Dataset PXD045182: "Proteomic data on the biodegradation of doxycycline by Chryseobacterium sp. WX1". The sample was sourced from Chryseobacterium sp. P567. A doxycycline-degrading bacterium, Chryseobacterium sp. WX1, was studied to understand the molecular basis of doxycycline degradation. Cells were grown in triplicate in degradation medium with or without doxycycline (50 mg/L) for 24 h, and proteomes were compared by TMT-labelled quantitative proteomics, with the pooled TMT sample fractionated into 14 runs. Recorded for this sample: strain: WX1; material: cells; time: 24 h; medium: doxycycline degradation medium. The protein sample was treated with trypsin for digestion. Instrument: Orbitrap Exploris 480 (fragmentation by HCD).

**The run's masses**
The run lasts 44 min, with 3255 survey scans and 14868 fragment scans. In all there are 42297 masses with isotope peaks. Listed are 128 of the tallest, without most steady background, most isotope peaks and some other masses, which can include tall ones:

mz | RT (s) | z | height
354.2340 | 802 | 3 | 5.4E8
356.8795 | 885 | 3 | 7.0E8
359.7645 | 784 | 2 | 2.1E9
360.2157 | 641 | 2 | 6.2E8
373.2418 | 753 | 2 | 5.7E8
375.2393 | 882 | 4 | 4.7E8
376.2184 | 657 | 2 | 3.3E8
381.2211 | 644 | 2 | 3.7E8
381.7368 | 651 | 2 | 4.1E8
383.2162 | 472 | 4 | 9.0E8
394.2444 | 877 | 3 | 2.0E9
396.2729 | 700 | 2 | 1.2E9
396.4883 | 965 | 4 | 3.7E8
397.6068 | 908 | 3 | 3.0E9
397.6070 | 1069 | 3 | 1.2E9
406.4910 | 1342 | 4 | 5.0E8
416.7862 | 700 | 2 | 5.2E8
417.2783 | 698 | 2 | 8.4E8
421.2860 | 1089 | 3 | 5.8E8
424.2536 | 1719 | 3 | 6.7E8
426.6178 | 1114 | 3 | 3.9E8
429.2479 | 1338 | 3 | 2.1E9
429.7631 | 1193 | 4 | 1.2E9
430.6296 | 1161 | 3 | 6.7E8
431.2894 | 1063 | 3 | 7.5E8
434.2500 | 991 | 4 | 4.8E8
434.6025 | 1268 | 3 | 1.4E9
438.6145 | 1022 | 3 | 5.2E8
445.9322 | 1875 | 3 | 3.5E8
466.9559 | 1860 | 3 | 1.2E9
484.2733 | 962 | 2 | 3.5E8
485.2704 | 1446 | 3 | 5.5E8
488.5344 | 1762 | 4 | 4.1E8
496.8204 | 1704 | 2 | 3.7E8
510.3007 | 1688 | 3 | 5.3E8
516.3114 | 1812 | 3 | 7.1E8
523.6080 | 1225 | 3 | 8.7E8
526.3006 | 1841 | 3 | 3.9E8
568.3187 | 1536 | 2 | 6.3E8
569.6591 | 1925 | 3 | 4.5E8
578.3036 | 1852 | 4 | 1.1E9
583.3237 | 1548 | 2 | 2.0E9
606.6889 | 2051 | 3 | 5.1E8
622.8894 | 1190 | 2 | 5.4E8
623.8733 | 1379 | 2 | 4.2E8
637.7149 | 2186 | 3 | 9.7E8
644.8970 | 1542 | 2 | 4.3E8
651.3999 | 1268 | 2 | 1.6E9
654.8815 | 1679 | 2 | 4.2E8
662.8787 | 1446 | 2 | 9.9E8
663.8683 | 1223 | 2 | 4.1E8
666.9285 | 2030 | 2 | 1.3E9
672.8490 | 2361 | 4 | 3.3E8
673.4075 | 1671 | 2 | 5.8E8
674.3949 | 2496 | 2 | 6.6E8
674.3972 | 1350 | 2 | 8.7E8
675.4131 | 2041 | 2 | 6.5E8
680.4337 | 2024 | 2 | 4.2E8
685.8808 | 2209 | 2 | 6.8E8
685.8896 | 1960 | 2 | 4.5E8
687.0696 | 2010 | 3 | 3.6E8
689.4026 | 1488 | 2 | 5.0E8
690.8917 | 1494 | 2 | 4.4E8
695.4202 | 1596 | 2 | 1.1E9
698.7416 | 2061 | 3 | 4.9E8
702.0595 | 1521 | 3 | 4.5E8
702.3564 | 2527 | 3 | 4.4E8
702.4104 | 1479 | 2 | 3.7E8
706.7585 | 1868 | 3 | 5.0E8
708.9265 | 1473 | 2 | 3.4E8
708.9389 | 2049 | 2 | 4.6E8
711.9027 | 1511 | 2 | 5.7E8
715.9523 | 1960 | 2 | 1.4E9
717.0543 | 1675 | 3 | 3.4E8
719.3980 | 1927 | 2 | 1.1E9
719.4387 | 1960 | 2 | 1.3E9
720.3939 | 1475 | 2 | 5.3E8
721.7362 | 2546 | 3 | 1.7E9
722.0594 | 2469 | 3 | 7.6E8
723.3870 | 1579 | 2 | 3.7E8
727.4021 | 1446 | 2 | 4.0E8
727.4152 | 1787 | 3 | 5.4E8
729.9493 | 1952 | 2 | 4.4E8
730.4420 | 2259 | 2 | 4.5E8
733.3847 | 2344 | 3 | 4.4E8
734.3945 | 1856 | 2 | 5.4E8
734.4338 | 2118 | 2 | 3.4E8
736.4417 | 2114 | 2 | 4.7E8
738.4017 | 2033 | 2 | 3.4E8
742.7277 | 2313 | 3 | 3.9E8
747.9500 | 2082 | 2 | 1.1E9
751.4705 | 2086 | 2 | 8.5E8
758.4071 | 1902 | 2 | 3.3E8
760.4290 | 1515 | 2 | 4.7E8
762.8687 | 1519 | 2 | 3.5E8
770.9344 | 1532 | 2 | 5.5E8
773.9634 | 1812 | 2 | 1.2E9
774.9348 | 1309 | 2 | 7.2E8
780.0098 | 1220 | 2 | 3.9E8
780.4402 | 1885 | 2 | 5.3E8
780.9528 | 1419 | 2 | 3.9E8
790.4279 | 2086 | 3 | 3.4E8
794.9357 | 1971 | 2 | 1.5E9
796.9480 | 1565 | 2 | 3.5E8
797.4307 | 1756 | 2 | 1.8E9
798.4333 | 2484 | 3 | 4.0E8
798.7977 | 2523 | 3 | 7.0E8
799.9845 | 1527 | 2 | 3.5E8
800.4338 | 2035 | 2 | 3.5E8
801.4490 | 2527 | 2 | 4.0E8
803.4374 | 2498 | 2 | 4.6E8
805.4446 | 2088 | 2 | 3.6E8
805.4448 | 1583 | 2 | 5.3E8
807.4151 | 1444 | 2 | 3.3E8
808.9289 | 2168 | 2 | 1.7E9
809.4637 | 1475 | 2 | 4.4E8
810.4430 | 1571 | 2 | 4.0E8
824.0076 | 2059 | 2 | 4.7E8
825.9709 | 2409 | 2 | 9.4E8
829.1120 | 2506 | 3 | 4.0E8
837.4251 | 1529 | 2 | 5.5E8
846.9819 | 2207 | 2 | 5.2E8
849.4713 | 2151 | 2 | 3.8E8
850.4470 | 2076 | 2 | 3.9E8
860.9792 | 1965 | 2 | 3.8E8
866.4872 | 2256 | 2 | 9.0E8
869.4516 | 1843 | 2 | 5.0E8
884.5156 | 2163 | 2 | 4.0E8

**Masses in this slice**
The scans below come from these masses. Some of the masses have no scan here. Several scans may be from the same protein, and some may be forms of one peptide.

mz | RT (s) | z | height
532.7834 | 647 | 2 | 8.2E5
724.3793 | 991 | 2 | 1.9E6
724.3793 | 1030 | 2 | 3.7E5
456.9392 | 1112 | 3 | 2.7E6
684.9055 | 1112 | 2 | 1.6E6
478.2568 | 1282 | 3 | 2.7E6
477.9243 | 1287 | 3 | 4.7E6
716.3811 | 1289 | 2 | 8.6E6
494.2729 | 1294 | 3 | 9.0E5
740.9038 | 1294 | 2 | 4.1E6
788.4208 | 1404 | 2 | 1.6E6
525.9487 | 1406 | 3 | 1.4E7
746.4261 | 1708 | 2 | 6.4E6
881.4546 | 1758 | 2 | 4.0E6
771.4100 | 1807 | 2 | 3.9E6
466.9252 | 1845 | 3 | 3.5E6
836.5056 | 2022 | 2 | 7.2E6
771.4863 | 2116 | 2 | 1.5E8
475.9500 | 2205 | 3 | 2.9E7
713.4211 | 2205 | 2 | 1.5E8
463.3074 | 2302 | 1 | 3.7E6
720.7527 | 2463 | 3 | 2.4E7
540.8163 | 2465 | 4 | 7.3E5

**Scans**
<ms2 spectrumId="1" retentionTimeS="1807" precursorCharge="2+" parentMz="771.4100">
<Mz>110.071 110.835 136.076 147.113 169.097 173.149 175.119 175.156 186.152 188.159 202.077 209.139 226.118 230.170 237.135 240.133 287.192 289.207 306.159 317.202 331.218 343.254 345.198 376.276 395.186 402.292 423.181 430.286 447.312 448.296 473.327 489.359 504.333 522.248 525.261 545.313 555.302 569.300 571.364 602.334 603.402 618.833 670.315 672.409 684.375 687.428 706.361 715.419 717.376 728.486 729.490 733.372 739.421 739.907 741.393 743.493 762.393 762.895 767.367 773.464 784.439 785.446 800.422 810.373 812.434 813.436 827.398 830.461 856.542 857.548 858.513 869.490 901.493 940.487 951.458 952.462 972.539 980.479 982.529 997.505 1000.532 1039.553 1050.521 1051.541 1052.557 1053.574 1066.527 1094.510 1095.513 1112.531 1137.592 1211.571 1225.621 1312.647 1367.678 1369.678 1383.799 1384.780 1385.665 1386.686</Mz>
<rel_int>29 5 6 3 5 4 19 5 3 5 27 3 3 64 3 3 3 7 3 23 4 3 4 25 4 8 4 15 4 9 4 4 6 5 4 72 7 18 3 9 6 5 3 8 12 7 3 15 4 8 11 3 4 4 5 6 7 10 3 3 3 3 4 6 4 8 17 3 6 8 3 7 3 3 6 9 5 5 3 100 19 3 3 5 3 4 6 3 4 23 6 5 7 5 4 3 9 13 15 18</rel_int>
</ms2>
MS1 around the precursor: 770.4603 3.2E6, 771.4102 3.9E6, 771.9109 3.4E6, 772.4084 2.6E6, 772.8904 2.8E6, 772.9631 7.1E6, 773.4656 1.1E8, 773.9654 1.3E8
Top hit: (+229.16)-SLN(+0.98)GLPGMHVMR 0.99
From: Efflux RND transporter permease subunit (EU348_05800, A0A411DK41, Chryseobacterium indologenes)
Identified fragments: 110.07 (H immonium), 175.12 (y1), 209.14 (int HV-CO), 230.17 (intact tag), 237.14 (int HV), 289.21 (a1), 306.16 (y2), 317.20 (b1), 402.29 (a2), 423.18 (int PGMH), 430.29 (b2), 522.25 (int PGMHV), 525.26 (y4-NH3), 545.31 (b3), 569.30 (b9²⁺), 602.33 (b4), 618.83 (b10²⁺), 715.42 (b5), 762.90 (precursor-NH3²⁺), 810.37 (y7-NH3), 827.40 (y7), 869.49 (b7), 940.49 (y8), 972.54 (a8), 980.48 (y9-NH3), 982.53 (b8-H2O), 997.51 (y9), 1000.53 (b8), 1095.51 (y10-NH3), 1112.53 (y10), 1137.59 (b9), 1225.62 (y11)

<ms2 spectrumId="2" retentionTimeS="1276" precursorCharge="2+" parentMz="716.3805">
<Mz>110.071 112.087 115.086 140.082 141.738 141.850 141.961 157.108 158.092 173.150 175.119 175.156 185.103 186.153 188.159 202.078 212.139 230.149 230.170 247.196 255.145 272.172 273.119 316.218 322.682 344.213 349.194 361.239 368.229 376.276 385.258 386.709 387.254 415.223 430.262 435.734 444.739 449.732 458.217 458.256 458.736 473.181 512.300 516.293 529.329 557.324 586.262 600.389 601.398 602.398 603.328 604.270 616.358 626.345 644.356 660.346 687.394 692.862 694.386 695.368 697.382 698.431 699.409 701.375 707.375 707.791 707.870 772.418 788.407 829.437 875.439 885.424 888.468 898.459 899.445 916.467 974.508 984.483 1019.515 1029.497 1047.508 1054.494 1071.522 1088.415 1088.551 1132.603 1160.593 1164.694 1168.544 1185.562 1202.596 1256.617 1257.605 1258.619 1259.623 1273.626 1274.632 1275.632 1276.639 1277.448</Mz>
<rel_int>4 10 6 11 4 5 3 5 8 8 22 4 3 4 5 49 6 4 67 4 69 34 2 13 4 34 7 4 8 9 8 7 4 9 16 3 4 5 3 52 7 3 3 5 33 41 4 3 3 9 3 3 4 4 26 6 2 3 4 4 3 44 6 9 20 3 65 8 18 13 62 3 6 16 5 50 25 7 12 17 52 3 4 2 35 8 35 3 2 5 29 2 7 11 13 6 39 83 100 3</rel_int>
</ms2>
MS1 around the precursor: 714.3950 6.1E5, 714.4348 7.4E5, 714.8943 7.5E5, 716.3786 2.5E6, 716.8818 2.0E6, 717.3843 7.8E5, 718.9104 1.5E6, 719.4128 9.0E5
Top hit: (+229.16)-NNVSAGGSMLPR 0.99
From: Efflux RND transporter permease subunit (EU348_05800, A0A411DK41, Chryseobacterium indologenes)
Identified fragments: 112.09 (R-NH3 immonium), 157.11 (y1-H2O), 158.09 (y1-NH3), 175.12 (y1), 230.17 (intact tag), 255.15 (y2-NH3), 272.17 (y2), 273.12 (int SAGG), 316.22 (a1), 344.21 (b1), 368.23 (y3-NH3), 385.26 (y3), 430.26 (a2), 458.26 (b2), 516.29 (y4), 529.33 (a3), 557.32 (b3), 603.33 (y5), 616.36 (a4), 626.35 (b4-H2O), 644.36 (b4), 660.35 (y6), 697.38 (b5-H2O), 707.38 (precursor-H2O²⁺), 707.87 (precursor-NH3²⁺), 772.42 (b6), 788.41 (y8), 829.44 (b7), 875.44 (y9), 888.47 (a8), 898.46 (b8-H2O), 899.45 (b8-NH3), 916.47 (b8), 974.51 (y10), 1019.52 (a9), 1029.50 (b9-H2O), 1047.51 (b9), 1071.52 (y11-NH3), 1088.55 (y11), 1132.60 (a10), 1160.59 (b10)

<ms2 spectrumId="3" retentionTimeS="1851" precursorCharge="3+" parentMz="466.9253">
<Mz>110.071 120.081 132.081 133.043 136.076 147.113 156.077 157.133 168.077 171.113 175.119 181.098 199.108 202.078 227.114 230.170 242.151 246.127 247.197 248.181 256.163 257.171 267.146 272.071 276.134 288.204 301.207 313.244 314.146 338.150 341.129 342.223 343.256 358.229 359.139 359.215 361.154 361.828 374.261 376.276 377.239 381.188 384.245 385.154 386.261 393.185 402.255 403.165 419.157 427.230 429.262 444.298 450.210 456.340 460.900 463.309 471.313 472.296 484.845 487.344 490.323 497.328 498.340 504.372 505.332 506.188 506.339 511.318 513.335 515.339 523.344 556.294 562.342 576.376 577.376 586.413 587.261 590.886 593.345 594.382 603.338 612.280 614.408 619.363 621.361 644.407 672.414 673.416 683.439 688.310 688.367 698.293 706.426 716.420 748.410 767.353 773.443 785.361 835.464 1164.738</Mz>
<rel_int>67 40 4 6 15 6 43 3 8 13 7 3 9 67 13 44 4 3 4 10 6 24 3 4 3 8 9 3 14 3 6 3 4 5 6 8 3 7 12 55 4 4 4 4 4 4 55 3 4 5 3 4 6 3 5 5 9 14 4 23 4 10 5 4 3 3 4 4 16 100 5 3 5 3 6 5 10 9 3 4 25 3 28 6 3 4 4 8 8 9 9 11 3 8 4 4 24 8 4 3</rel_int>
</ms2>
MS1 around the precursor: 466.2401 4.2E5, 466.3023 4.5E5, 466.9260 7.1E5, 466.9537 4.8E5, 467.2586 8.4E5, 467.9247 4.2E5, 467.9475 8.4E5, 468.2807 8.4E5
Top hit: (+229.16)-ATLVPTC(+57.02)LSAH 0.99
From: Imidazolonepropionase (AOB46_19140, A0A0N0ZV23, Chryseobacterium indologenes)
Identified fragments: 110.07 (H immonium), 133.04 (C(cam) immonium), 156.08 (y1), 227.11 (y2), 230.17 (intact tag), 301.21 (b1), 314.15 (y3), 341.13 (int PTC(+57.02)-H2O), 359.14 (int PTC(+57.02)), 361.15 (int C(+57.02)LS), 374.26 (a2), 384.25 (b2-H2O), 393.19 (y7²⁺), 402.26 (b2), 427.23 (y4), 487.34 (a3), 497.33 (b3-H2O), 515.34 (b3), 586.41 (a4), 587.26 (y5), 614.41 (b4), 688.31 (y6), 767.35 (y7-H2O), 785.36 (y7)

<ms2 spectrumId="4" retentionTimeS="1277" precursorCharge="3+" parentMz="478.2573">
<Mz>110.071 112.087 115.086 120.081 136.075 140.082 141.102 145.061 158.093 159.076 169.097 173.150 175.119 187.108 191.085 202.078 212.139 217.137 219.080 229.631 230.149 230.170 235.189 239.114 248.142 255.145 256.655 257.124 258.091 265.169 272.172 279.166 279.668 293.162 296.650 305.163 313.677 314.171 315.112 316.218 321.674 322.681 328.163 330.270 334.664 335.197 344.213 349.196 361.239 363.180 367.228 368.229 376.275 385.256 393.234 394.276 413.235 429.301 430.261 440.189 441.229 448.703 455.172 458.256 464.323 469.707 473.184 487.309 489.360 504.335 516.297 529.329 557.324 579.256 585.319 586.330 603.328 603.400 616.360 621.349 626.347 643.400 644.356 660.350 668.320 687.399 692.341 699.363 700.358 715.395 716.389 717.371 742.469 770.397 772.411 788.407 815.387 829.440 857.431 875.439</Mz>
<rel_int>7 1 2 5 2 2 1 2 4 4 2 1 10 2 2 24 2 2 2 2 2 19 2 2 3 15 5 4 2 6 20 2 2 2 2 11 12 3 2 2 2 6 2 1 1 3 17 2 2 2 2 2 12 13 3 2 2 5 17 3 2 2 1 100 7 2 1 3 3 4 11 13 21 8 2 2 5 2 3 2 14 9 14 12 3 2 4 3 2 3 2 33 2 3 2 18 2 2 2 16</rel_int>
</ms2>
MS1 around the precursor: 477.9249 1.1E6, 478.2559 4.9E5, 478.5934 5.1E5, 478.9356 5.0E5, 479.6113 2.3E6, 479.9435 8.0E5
Top hit: (+229.16)-NNVSAGGSMLPR picked at isotope +1 0.99
From: Efflux RND transporter permease subunit (EU348_05800, A0A411DK41, Chryseobacterium indologenes)
Identified fragments: 112.09 (R-NH3 immonium), 145.06 (int GS), 158.09 (y1-NH3), 159.08 (int SA), 169.10 (int VS-H2O), 175.12 (y1), 187.11 (int VS), 191.09 (int SM-CO), 219.08 (int SM), 230.17 (intact tag), 255.15 (y2-NH3), 272.17 (y2), 293.16 (y5-H2O²⁺), 316.22 (a1), 321.67 (y6-H2O²⁺), 344.21 (b1), 368.23 (y3-NH3), 385.26 (y3), 430.26 (a2), 441.23 (b2-NH3), 458.26 (b2), 516.30 (y4), 529.33 (a3), 557.32 (b3), 585.32 (y5-H2O), 603.33 (y5), 616.36 (a4), 626.35 (b4-H2O), 644.36 (b4), 660.35 (y6), 687.40 (a5), 699.36 (y7-H2O), 715.40 (b5), 717.37 (y7), 770.40 (y8-H2O), 772.41 (b6), 788.41 (y8), 829.44 (b7), 857.43 (y9-H2O), 875.44 (y9)

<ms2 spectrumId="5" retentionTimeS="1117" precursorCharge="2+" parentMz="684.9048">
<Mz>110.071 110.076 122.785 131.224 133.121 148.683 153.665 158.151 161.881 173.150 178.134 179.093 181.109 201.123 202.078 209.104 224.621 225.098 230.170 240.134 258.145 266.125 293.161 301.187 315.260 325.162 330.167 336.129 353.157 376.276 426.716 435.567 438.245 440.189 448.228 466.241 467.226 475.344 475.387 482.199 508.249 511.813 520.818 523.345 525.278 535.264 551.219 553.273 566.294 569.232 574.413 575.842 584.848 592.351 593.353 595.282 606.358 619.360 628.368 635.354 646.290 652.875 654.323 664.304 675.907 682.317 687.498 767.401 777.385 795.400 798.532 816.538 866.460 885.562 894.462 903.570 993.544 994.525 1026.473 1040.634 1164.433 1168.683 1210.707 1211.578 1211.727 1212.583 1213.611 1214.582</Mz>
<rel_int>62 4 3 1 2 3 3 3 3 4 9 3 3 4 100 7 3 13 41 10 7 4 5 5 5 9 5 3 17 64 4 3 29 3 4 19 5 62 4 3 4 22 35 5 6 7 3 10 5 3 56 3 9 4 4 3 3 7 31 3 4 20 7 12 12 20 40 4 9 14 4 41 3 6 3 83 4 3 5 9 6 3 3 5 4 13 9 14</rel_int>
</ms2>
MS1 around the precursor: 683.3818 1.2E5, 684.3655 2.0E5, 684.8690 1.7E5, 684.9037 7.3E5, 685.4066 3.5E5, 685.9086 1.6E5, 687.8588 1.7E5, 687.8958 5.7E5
Top hit: ISGAHSELVVK(+229.16) 0.99
From: Efflux RND transporter permease subunit (EU348_05800, A0A411DK41, Chryseobacterium indologenes)
Identified fragments: 110.07 (H immonium), 181.11 (int AH-CO), 201.12 (b2), 209.10 (int AH), 224.62 (b5-H2O²⁺), 225.10 (int HS), 230.17 (intact tag), 240.13 (b3-H2O), 258.15 (b3), 266.13 (int GAH), 330.17 (int SEL), 353.16 (int SGAH), 376.28 (y1), 438.25 (a5), 448.23 (b5-H2O), 466.24 (b5), 467.23 (int HSEL), 475.34 (y2), 511.81 (y7-H2O²⁺), 520.82 (y7²⁺), 525.28 (a6), 535.26 (b6-H2O), 553.27 (b6), 574.41 (y3), 575.84 (y9-H2O²⁺), 584.85 (y9²⁺), 619.36 (y10-H2O²⁺), 628.37 (y10²⁺), 654.32 (a7), 664.30 (b7-H2O), 675.91 (precursor-H2O²⁺), 682.32 (b7), 687.50 (y4), 767.40 (a8), 777.39 (b8-H2O), 795.40 (b8), 798.53 (y5-H2O), 816.54 (y5), 885.56 (y6-H2O), 894.46 (b9), 903.57 (y6), 993.54 (b10), 1040.63 (y7), 1168.68 (y9)

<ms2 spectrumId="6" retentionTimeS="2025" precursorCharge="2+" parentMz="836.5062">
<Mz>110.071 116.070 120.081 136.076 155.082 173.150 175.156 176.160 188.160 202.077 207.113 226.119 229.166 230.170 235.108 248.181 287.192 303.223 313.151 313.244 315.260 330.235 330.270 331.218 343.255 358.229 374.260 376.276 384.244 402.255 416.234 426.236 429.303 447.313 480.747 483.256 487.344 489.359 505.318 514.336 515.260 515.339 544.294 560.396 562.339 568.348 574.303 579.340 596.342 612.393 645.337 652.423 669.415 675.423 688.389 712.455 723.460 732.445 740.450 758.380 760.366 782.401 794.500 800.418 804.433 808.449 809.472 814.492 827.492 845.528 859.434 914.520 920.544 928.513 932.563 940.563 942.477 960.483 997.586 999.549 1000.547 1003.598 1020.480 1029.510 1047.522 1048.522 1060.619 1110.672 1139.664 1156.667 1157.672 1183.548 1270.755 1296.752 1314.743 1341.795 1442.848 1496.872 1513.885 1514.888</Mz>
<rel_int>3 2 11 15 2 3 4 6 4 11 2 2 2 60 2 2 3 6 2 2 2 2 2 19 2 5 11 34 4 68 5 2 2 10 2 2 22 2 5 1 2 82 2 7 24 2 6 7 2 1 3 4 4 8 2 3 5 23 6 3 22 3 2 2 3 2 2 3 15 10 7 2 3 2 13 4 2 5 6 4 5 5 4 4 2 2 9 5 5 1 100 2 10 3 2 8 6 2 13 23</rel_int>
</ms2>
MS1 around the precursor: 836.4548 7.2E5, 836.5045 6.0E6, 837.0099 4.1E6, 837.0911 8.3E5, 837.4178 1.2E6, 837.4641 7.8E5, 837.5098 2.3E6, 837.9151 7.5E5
Top hit: (+229.16)-TALPGASLGLGEK(+229.16) 0.99
From: Imidazolonepropionase (AOB46_19140, A0A0N0ZV23, Chryseobacterium indologenes)
Identified fragments: 155.08 (int PG), 226.12 (int PGA), 230.17 (intact tag), 303.22 (a1), 313.15 (int PGAS), 331.22 (b1), 374.26 (a2), 376.28 (y1), 384.24 (b2-H2O), 402.26 (b2), 426.24 (int PGASL), 483.26 (int PGASLG), 487.34 (a3), 505.32 (y2), 515.34 (b3), 562.34 (y3), 579.34 (y10²⁺), 612.39 (b4), 669.42 (b5), 675.42 (y4), 712.46 (a6), 732.45 (y5), 740.45 (b6), 809.47 (b7-H2O), 845.53 (y6), 932.56 (y7), 940.56 (b8), 997.59 (b9), 1003.60 (y8), 1060.62 (y9), 1110.67 (b10), 1139.66 (y10-H2O), 1157.67 (y10), 1270.76 (y11), 1341.80 (y12)

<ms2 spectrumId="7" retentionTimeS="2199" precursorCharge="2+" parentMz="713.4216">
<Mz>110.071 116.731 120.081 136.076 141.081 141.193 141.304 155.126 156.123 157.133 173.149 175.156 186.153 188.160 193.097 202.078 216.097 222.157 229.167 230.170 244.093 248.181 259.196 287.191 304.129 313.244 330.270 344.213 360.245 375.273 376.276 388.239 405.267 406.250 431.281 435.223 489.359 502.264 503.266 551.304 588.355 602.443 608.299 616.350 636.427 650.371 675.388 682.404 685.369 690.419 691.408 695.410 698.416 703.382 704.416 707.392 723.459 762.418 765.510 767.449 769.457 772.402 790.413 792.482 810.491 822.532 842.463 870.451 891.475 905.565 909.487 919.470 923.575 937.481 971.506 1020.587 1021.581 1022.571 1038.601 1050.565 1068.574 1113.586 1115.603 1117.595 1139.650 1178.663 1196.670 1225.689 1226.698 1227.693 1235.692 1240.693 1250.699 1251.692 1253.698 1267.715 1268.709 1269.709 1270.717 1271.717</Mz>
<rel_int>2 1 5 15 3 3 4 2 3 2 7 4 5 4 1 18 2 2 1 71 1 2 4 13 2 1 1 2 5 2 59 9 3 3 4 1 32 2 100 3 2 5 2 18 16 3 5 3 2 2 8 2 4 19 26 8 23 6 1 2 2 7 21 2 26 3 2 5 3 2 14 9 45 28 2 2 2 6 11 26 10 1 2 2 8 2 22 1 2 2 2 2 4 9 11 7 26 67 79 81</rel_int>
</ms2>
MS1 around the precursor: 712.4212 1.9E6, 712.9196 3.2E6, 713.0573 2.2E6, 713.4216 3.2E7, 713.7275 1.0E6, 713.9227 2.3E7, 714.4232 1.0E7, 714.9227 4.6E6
Top hit: (+229.16)-GTDLSSFLK(+229.16) 0.99
From: Efflux RND transporter permease subunit (EU348_05800, A0A411DK41, Chryseobacterium indologenes)
Identified fragments: 120.08 (F immonium), 230.17 (intact tag), 259.20 (a1), 287.19 (b1), 360.25 (a2), 376.28 (y1), 388.24 (b2), 435.22 (int LSSF), 489.36 (y2), 503.27 (b3), 588.36 (a4), 616.35 (b4), 636.43 (y3), 675.39 (a5), 685.37 (b5-H2O), 703.38 (b5), 704.42 (precursor-H2O²⁺), 723.46 (y4), 762.42 (a6), 772.40 (b6-H2O), 790.41 (b6), 792.48 (y5-H2O), 810.49 (y5), 905.57 (y6-H2O), 909.49 (a7), 919.47 (b7-H2O), 923.58 (y6), 937.48 (b7), 1020.59 (y7-H2O), 1021.58 (y7-NH3), 1022.57 (a8), 1038.60 (y7), 1050.57 (b8), 1139.65 (y8)

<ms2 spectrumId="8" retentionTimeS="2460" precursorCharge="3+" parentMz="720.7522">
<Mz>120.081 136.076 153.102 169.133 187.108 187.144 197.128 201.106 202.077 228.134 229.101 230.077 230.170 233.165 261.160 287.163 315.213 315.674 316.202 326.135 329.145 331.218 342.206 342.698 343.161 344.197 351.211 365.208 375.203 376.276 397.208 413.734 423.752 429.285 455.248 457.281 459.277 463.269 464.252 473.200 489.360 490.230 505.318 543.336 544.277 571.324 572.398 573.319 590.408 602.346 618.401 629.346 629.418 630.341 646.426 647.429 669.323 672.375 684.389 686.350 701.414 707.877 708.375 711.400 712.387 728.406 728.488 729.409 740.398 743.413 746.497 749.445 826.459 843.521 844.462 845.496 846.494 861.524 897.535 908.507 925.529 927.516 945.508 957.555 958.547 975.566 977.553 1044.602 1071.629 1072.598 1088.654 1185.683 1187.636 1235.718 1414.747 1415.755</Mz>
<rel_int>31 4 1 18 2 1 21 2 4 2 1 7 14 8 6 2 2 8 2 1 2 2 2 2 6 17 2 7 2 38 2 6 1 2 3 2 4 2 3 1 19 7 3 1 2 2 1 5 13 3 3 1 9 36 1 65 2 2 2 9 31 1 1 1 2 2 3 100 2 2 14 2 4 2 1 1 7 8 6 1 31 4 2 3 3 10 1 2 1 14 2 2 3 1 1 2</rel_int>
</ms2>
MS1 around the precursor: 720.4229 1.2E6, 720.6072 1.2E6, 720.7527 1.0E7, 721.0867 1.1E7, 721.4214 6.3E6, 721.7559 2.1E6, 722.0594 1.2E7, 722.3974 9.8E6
Top hit: (+229.16)-TQNGVPVFLNDVGTLK(+229.16) 0.99
From: Efflux RND transporter permease subunit (EU348_05800, A0A411DK41, Chryseobacterium indologenes)
Identified fragments: 120.08 (F immonium), 169.13 (int VP-CO), 197.13 (int VP), 228.13 (int LN), 230.08 (int ND), 230.17 (intact tag), 233.17 (int FL-CO), 261.16 (int FL), 315.21 (y4-H2O²⁺), 329.15 (int NDV), 331.22 (b1), 343.16 (int LND), 344.20 (int PVF), 375.20 (int FLN), 376.28 (y1), 457.28 (int PVFL), 459.28 (b2), 489.36 (y2), 490.23 (int FLND), 571.32 (int PVFLN), 572.40 (y3-H2O), 573.32 (b3), 590.41 (y3), 602.35 (a4), 629.42 (y4-H2O), 630.34 (b4), 647.43 (y4), 686.35 (int PVFLND), 701.41 (a5), 711.40 (b5-H2O), 712.39 (b5-NH3), 728.49 (y5-H2O), 729.41 (b5), 746.50 (y5), 826.46 (b6), 843.52 (y6-H2O), 861.52 (y6), 897.54 (a7), 908.51 (b7-NH3), 925.53 (b7), 957.56 (y7-H2O), 958.55 (y7-NH3), 975.57 (y7), 1044.60 (a8), 1071.63 (y8-NH3), 1072.60 (b8), 1088.65 (y8), 1185.68 (b9), 1235.72 (y9), 1414.75 (b11), 1415.76 (b11 M+1)

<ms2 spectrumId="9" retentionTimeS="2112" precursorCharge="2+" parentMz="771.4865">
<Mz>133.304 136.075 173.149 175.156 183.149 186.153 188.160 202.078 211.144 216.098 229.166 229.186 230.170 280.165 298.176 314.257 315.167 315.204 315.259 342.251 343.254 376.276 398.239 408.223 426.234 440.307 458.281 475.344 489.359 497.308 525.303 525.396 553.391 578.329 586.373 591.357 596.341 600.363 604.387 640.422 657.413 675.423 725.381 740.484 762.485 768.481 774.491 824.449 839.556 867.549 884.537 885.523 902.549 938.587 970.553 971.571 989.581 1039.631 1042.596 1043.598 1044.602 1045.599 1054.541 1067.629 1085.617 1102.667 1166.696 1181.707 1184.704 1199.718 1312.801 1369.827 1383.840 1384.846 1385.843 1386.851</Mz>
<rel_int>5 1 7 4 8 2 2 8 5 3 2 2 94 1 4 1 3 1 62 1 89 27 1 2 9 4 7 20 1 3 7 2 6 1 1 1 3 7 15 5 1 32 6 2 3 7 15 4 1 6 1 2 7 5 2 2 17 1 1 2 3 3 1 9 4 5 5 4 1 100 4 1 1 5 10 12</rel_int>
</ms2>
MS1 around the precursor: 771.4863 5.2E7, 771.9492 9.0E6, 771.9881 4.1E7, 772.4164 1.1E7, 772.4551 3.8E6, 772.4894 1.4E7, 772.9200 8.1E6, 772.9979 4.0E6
Top hit: (+229.16)-IPLSQVAEVK(+229.16) 0.99
From: Efflux RND transporter permease subunit (EU348_05800, A0A411DK41, Chryseobacterium indologenes)
Identified fragments: 183.15 (int PL-CO), 211.14 (int PL), 216.10 (int SQ), 230.17 (intact tag), 280.17 (int PLS-H2O), 298.18 (int PLS), 315.17 (int SQV), 315.26 (a1), 343.25 (b1), 376.28 (y1), 426.23 (int PLSQ), 440.31 (b2), 475.34 (y2), 525.30 (int PLSQV), 525.40 (a3), 553.39 (b3), 586.37 (y3-H2O), 591.36 (y9-H2O²⁺), 596.34 (int PLSQVA), 600.36 (y9²⁺), 604.39 (y3), 640.42 (b4), 657.41 (y4-H2O), 675.42 (y4), 740.48 (a5), 762.49 (precursor-H2O²⁺), 768.48 (b5), 774.49 (y5), 839.56 (a6), 867.55 (b6), 884.54 (y6-H2O), 885.52 (y6-NH3), 902.55 (y6), 938.59 (b7), 971.57 (y7-H2O), 989.58 (y7), 1039.63 (a8), 1067.63 (b8), 1102.67 (y8), 1166.70 (b9), 1181.71 (y9-H2O), 1199.72 (y9)

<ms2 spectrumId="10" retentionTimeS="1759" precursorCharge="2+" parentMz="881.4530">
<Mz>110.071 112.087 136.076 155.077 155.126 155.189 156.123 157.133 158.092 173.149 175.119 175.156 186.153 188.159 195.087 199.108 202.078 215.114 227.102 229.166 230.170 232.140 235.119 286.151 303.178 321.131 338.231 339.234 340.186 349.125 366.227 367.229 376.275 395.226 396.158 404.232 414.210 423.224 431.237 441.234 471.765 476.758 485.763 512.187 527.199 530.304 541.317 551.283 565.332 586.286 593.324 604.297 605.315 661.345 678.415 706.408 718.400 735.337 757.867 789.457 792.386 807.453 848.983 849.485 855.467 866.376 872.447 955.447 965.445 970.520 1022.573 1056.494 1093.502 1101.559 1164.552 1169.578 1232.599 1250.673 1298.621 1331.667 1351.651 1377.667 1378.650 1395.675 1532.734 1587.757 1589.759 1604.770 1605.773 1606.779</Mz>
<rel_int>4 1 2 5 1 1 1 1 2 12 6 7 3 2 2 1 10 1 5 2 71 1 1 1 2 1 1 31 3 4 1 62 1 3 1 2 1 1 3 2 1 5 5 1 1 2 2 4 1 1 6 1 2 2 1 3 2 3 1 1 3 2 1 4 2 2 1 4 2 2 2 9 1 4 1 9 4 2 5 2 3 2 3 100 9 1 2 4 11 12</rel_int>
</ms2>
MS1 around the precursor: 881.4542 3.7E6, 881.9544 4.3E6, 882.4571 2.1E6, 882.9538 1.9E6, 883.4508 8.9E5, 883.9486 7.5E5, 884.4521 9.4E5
Top hit: (+229.16)-HPEITYMMVQAGR 0.99
From: Efflux RND transporter permease subunit (EU348_05800, A0A411DK41, Chryseobacterium indologenes)
Identified fragments: 110.07 (H immonium), 112.09 (R-NH3 immonium), 136.08 (Y immonium), 158.09 (y1-NH3), 175.12 (y1), 199.11 (int PE-CO), 215.11 (y2-NH3), 227.10 (int PE), 230.17 (intact tag), 232.14 (y2), 286.15 (y3-NH3), 303.18 (y3), 339.23 (a1), 340.19 (int PEI), 367.23 (b1), 396.16 (int TYM), 414.21 (y4-NH3), 431.24 (y4), 441.23 (int PEIT), 476.76 (b6-H2O²⁺), 485.76 (b6²⁺), 527.20 (int TYMM), 530.30 (y5), 551.28 (b7²⁺), 565.33 (a3), 593.32 (b3), 604.30 (int PEITY), 661.35 (y6), 678.42 (a4), 706.41 (b4), 735.34 (int PEITYM), 792.39 (y7), 807.45 (b5), 872.45 (precursor-H2O²⁺), 955.45 (y8), 970.52 (b6), 1056.49 (y9), 1101.56 (b7), 1169.58 (y10), 1232.60 (b8), 1298.62 (y11), 1331.67 (b9), 1377.67 (y12-H2O), 1378.65 (y12-NH3), 1395.68 (y12)

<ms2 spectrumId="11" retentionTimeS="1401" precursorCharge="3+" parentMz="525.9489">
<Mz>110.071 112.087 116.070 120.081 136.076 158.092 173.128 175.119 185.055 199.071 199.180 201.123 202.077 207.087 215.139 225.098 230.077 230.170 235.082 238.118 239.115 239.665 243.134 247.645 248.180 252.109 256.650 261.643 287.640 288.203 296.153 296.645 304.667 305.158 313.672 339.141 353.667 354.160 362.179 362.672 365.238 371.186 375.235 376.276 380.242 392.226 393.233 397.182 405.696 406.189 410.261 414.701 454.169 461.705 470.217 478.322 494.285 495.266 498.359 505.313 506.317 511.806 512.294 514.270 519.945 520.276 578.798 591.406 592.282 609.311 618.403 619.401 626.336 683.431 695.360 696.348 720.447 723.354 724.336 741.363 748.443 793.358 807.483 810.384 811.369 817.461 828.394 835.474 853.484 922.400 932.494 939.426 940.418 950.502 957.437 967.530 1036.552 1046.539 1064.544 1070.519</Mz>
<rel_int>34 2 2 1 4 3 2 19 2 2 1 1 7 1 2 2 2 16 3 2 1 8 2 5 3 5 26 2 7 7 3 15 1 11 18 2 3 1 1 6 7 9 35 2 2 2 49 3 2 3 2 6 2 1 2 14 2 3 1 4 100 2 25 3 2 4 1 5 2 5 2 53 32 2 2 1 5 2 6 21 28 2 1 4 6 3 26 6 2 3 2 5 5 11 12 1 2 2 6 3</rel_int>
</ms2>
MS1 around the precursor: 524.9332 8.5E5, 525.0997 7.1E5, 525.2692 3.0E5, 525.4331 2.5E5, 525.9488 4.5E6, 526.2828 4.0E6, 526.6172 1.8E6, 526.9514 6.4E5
Top hit: (+229.16)-YIIESN(+0.98)NHSLR 0.99
From: a variant or close relative of Efflux RND transporter permease subunit (EU348_05800, A0A411DK41, Chryseobacterium indologenes)
Identified fragments: 110.07 (H immonium), 112.09 (R-NH3 immonium), 136.08 (Y immonium), 158.09 (y1-NH3), 173.13 (int SL-CO), 175.12 (y1), 201.12 (int SL), 207.09 (int HS-H2O), 215.14 (int IE-CO), 225.10 (int HS), 230.08 (int N(+0.98)N), 230.17 (intact tag), 243.13 (int IE), 247.65 (y4-H2O²⁺), 252.11 (int NH), 256.65 (y4²⁺), 288.20 (y2), 304.67 (y5-H2O²⁺), 305.16 (y5-NH3²⁺), 313.67 (y5²⁺), 339.14 (int NHS), 362.18 (y6-H2O²⁺), 362.67 (y6-NH3²⁺), 365.24 (a1), 371.19 (y6²⁺), 375.24 (y3), 393.23 (b1), 405.70 (y7-H2O²⁺), 406.19 (y7-NH3²⁺), 414.70 (y7²⁺), 454.17 (int SN(+0.98)NH), 470.22 (y8-H2O²⁺), 478.32 (a2), 494.29 (y4-H2O), 495.27 (y4-NH3), 506.32 (b2), 512.29 (y4), 519.95 (precursor-H2O³⁺), 520.28 (precursor-NH3³⁺), 591.41 (a3), 609.31 (y5-NH3), 619.40 (b3), 626.34 (y5), 720.45 (a4), 723.35 (y6-H2O), 724.34 (y6-NH3), 741.36 (y6), 748.44 (b4), 807.48 (a5), 810.38 (y7-H2O), 811.37 (y7-NH3), 817.46 (b5-H2O), 828.39 (y7), 835.47 (b5), 932.49 (b6-H2O), 939.43 (y8-H2O), 940.42 (y8-NH3), 950.50 (b6), 957.44 (y8), 1036.55 (a7), 1046.54 (b7-H2O), 1064.54 (b7), 1070.52 (y9)

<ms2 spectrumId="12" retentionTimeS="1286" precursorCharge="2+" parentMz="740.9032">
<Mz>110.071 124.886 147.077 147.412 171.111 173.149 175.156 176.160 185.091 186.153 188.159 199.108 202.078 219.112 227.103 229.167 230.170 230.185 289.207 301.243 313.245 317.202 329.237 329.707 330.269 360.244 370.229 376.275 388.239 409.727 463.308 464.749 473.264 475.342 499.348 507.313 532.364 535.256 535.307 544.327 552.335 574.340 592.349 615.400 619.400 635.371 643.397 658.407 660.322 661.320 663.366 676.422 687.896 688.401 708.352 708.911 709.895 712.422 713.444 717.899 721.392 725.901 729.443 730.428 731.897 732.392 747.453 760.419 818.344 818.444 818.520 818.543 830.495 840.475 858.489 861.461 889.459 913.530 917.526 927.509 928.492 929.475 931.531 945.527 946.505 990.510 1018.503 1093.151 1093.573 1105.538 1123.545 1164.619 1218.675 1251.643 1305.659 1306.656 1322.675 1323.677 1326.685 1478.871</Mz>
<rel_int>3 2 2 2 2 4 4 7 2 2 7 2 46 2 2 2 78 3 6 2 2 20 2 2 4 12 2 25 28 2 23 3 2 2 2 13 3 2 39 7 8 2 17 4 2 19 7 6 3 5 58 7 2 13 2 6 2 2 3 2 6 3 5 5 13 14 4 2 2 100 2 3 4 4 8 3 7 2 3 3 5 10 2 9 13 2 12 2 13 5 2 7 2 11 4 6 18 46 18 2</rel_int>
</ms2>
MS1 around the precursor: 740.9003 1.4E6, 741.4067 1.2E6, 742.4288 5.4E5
Top hit: (+229.16)-SAFQPEESK(+229.16) 0.99
From: Imidazolonepropionase (AOB46_19140, A0A0N0ZV23, Chryseobacterium indologenes)
Identified fragments: 199.11 (int PE-CO), 219.11 (int AF), 227.10 (int PE), 230.17 (intact tag), 289.21 (a1), 317.20 (b1), 360.24 (a2), 370.23 (b2-H2O), 376.28 (y1), 388.24 (b2), 409.73 (y5²⁺), 463.31 (y2), 464.75 (y6-H2O²⁺), 507.31 (a3), 535.31 (b3), 574.34 (y3-H2O), 592.35 (y3), 635.37 (a4), 663.37 (b4), 721.39 (y4), 731.90 (precursor-H2O²⁺), 732.39 (precursor-NH3²⁺), 760.42 (b5), 818.44 (y5), 861.46 (a6), 889.46 (b6), 928.49 (y6-H2O), 929.48 (y6-NH3), 946.51 (y6), 990.51 (a7), 1018.50 (b7), 1093.57 (y7), 1105.54 (b8), 1164.62 (y8)

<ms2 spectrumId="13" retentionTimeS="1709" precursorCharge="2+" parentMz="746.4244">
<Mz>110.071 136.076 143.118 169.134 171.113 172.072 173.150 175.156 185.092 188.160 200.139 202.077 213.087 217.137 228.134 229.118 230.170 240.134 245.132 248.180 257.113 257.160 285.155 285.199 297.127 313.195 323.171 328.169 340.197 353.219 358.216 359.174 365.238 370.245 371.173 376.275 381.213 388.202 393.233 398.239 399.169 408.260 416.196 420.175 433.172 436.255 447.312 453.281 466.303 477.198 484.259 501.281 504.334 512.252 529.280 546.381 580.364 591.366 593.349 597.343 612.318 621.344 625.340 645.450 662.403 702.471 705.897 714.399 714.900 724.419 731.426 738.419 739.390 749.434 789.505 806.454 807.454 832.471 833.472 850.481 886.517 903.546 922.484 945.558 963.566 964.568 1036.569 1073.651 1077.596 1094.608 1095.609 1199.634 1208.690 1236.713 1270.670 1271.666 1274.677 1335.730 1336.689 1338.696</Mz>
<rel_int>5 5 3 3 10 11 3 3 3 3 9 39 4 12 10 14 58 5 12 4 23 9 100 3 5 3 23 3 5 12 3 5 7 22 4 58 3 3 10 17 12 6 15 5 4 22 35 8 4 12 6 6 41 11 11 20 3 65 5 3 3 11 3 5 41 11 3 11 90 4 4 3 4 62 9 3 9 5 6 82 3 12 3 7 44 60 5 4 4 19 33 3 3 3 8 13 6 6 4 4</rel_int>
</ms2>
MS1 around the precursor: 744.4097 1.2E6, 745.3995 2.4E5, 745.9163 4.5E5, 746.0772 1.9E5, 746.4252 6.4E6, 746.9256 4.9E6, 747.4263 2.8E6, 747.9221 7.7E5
Top hit: IGNLMLTSASGAK(+229.16) 0.99
From: Efflux RND transporter permease subunit (EU348_05800, A0A411DK41, Chryseobacterium indologenes)
Identified fragments: 143.12 (a2), 171.11 (b2), 172.07 (int GN), 200.14 (int NL-CO), 217.14 (int LM-CO), 228.13 (int NL), 230.17 (intact tag), 245.13 (int LM), 257.16 (a3), 285.16 (b3), 358.22 (int LML), 359.17 (int NLM), 370.25 (a4), 376.28 (y1), 381.21 (b4-NH3), 398.24 (b4), 416.20 (int GNLM), 447.31 (y2), 504.33 (y3), 512.25 (b5-NH3), 529.28 (b5), 591.37 (y4), 625.34 (b6-NH3), 662.40 (y5), 731.43 (y6-H2O), 749.43 (y6), 832.47 (y7-H2O), 850.48 (y7), 945.56 (y8-H2O), 963.57 (y8), 1094.61 (y9)

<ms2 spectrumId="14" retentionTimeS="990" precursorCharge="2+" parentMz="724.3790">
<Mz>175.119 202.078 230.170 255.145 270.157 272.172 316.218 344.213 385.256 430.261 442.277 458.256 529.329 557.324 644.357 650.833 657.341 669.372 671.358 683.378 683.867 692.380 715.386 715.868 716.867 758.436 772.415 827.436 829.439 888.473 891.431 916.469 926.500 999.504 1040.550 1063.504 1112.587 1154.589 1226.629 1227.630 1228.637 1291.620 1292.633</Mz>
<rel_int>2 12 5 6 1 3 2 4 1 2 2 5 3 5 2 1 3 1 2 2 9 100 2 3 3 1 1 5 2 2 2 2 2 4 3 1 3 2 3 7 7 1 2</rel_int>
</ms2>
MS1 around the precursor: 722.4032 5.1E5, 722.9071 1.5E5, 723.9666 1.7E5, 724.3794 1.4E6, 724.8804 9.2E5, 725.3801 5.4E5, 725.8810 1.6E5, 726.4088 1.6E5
Against scan 2, this peptide measures about 16.00 Da heavier. Shared peaks include scan 2's b3, b4, b6, b7, b8, y1, y2 and y3. Shifted by that mass: that scan's b9 to 1063.50, y9 to 891.43.
Top hit: (+229.16)-NNVSAGGSM(+15.99)LPR 0.99
From: Efflux RND transporter permease subunit (EU348_05800, A0A411DK41, Chryseobacterium indologenes)
Identified fragments: 175.12 (y1), 230.17 (intact tag), 255.15 (y2-NH3), 272.17 (y2), 316.22 (a1), 344.21 (b1), 385.26 (y3), 430.26 (a2), 458.26 (b2), 529.33 (a3), 557.32 (b3), 644.36 (b4), 669.37 (y7-CH4SO), 692.38 (precursor-CH4SO²⁺), 715.87 (precursor-NH3²⁺), 772.42 (b6), 827.44 (y9-CH4SO), 829.44 (b7), 888.47 (a8), 891.43 (y9), 916.47 (b8), 926.50 (y10-CH4SO), 999.50 (b9-CH4SO), 1040.55 (y11-CH4SO), 1063.50 (b9), 1112.59 (b10-CH4SO)

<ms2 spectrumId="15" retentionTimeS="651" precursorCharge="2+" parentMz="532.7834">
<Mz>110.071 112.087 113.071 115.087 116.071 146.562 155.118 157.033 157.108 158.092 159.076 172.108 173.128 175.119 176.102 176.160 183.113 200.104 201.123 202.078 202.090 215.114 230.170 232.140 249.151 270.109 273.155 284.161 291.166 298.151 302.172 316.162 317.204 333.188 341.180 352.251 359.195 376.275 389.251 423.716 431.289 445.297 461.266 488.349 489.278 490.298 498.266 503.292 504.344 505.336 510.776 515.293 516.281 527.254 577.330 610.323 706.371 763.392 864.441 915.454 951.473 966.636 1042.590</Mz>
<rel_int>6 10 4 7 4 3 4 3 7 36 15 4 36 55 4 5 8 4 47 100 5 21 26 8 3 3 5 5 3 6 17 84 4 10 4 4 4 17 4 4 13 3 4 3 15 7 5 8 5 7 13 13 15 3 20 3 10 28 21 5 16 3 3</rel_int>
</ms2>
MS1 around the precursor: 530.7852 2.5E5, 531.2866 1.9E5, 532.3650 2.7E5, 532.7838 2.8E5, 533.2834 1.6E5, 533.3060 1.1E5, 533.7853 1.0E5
Top hit: LSTGESTITR 0.99
From: Efflux RND transporter permease subunit (EU348_05800, A0A411DK41, Chryseobacterium indologenes)
Identified fragments: 112.09 (R-NH3 immonium), 157.11 (y1-H2O), 158.09 (y1-NH3), 173.13 (a2), 175.12 (y1), 183.11 (b2-H2O), 201.12 (b2), 284.16 (b3-H2O), 302.17 (b3), 341.18 (b4-H2O), 359.20 (b4), 389.25 (y3), 423.72 (y8-H2O²⁺), 490.30 (y4), 577.33 (y5), 706.37 (y6), 763.39 (y7), 864.44 (y8), 951.47 (y9)

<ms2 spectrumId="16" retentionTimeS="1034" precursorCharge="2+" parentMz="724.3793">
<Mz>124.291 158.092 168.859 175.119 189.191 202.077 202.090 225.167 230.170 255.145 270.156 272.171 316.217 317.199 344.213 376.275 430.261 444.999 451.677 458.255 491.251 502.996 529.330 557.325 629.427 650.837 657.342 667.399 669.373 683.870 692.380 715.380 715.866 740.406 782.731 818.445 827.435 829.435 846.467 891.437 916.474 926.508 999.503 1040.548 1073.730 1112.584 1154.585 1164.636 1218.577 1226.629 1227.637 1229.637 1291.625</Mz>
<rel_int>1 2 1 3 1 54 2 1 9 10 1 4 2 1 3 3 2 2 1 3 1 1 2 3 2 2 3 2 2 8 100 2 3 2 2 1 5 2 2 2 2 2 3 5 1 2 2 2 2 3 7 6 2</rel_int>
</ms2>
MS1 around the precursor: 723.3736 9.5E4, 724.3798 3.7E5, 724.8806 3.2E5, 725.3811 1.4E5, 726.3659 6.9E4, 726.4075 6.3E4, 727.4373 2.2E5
Same precursor as scan 14. Recurring here: scan 14's b1, b2, b3, b7, b8, y1, y2 and y9.
Top hit: (+229.16)-NNVSAGGSM(+15.99)LPR 0.99
From: Efflux RND transporter permease subunit (EU348_05800, A0A411DK41, Chryseobacterium indologenes)
Identified fragments: 158.09 (y1-NH3), 175.12 (y1), 230.17 (intact tag), 255.15 (y2-NH3), 272.17 (y2), 316.22 (a1), 344.21 (b1), 430.26 (a2), 458.26 (b2), 529.33 (a3), 557.33 (b3), 692.38 (precursor-CH4SO²⁺), 715.87 (precursor-NH3²⁺), 740.41 (y8-CH4SO), 827.44 (y9-CH4SO), 829.44 (b7), 891.44 (y9), 916.47 (b8), 926.51 (y10-CH4SO), 999.50 (b9-CH4SO), 1040.55 (y11-CH4SO), 1112.58 (b10-CH4SO)

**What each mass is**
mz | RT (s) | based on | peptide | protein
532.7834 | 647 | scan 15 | LSTGESTITR | Efflux RND transporter permease subunit (A0A411DK41)
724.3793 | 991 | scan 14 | (+229.16)-NNVSAGGSM(+15.99)LPR | Efflux RND transporter permease subunit (A0A411DK41)
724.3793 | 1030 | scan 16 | (+229.16)-NNVSAGGSM(+15.99)LPR | Efflux RND transporter permease subunit (A0A411DK41)
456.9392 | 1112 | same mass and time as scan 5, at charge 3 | ISGAHSELVVK(+229.16) | Efflux RND transporter permease subunit (A0A411DK41)
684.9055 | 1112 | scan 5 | ISGAHSELVVK(+229.16) | Efflux RND transporter permease subunit (A0A411DK41)
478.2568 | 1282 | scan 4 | (+229.16)-NNVSAGGSMLPR picked at isotope +1 | Efflux RND transporter permease subunit (A0A411DK41)
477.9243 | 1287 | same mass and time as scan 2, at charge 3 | (+229.16)-NNVSAGGSMLPR | Efflux RND transporter permease subunit (A0A411DK41)
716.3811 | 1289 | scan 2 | (+229.16)-NNVSAGGSMLPR | Efflux RND transporter permease subunit (A0A411DK41)
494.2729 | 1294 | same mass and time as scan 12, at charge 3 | (+229.16)-SAFQPEESK(+229.16) | Imidazolonepropionase (A0A0N0ZV23)
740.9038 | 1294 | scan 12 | (+229.16)-SAFQPEESK(+229.16) | Imidazolonepropionase (A0A0N0ZV23)
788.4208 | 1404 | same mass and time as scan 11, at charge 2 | (+229.16)-YIIESN(+0.98)NHSLR | a variant or close relative of Efflux RND transporter permease subunit (A0A411DK41)
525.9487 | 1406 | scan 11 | (+229.16)-YIIESN(+0.98)NHSLR | a variant or close relative of Efflux RND transporter permease subunit (A0A411DK41)
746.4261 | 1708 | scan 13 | IGNLMLTSASGAK(+229.16) | Efflux RND transporter permease subunit (A0A411DK41)
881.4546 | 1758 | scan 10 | (+229.16)-HPEITYMMVQAGR | Efflux RND transporter permease subunit (A0A411DK41)
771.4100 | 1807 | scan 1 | (+229.16)-SLN(+0.98)GLPGMHVMR | Efflux RND transporter permease subunit (A0A411DK41)
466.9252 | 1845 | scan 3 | (+229.16)-ATLVPTC(+57.02)LSAH | Imidazolonepropionase (A0A0N0ZV23)
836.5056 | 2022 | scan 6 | (+229.16)-TALPGASLGLGEK(+229.16) | Imidazolonepropionase (A0A0N0ZV23)
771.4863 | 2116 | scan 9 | (+229.16)-IPLSQVAEVK(+229.16) | Efflux RND transporter permease subunit (A0A411DK41)
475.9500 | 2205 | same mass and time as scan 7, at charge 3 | (+229.16)-GTDLSSFLK(+229.16) | Efflux RND transporter permease subunit (A0A411DK41)
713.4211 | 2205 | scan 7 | (+229.16)-GTDLSSFLK(+229.16) | Efflux RND transporter permease subunit (A0A411DK41)
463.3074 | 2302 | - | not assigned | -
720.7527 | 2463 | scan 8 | (+229.16)-TQNGVPVFLNDVGTLK(+229.16) | Efflux RND transporter permease subunit (A0A411DK41)
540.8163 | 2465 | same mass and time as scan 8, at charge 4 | (+229.16)-TQNGVPVFLNDVGTLK(+229.16) | Efflux RND transporter permease subunit (A0A411DK41)

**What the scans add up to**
- Scans 1, 2, 4, 5, 7, 8, 9, 10, 11, 13, 14, 15 and 16: 10 peptides of Efflux RND transporter permease subunit (EU348_05800, A0A411DK41, Chryseobacterium indologenes) or of its close relatives.
- Scans 3, 6 and 12: 3 peptides of Imidazolonepropionase (AOB46_19140, A0A0N0ZV23, Chryseobacterium indologenes). These scans cover residues 172-182, 223-231 and 289-301 of its 408 residues.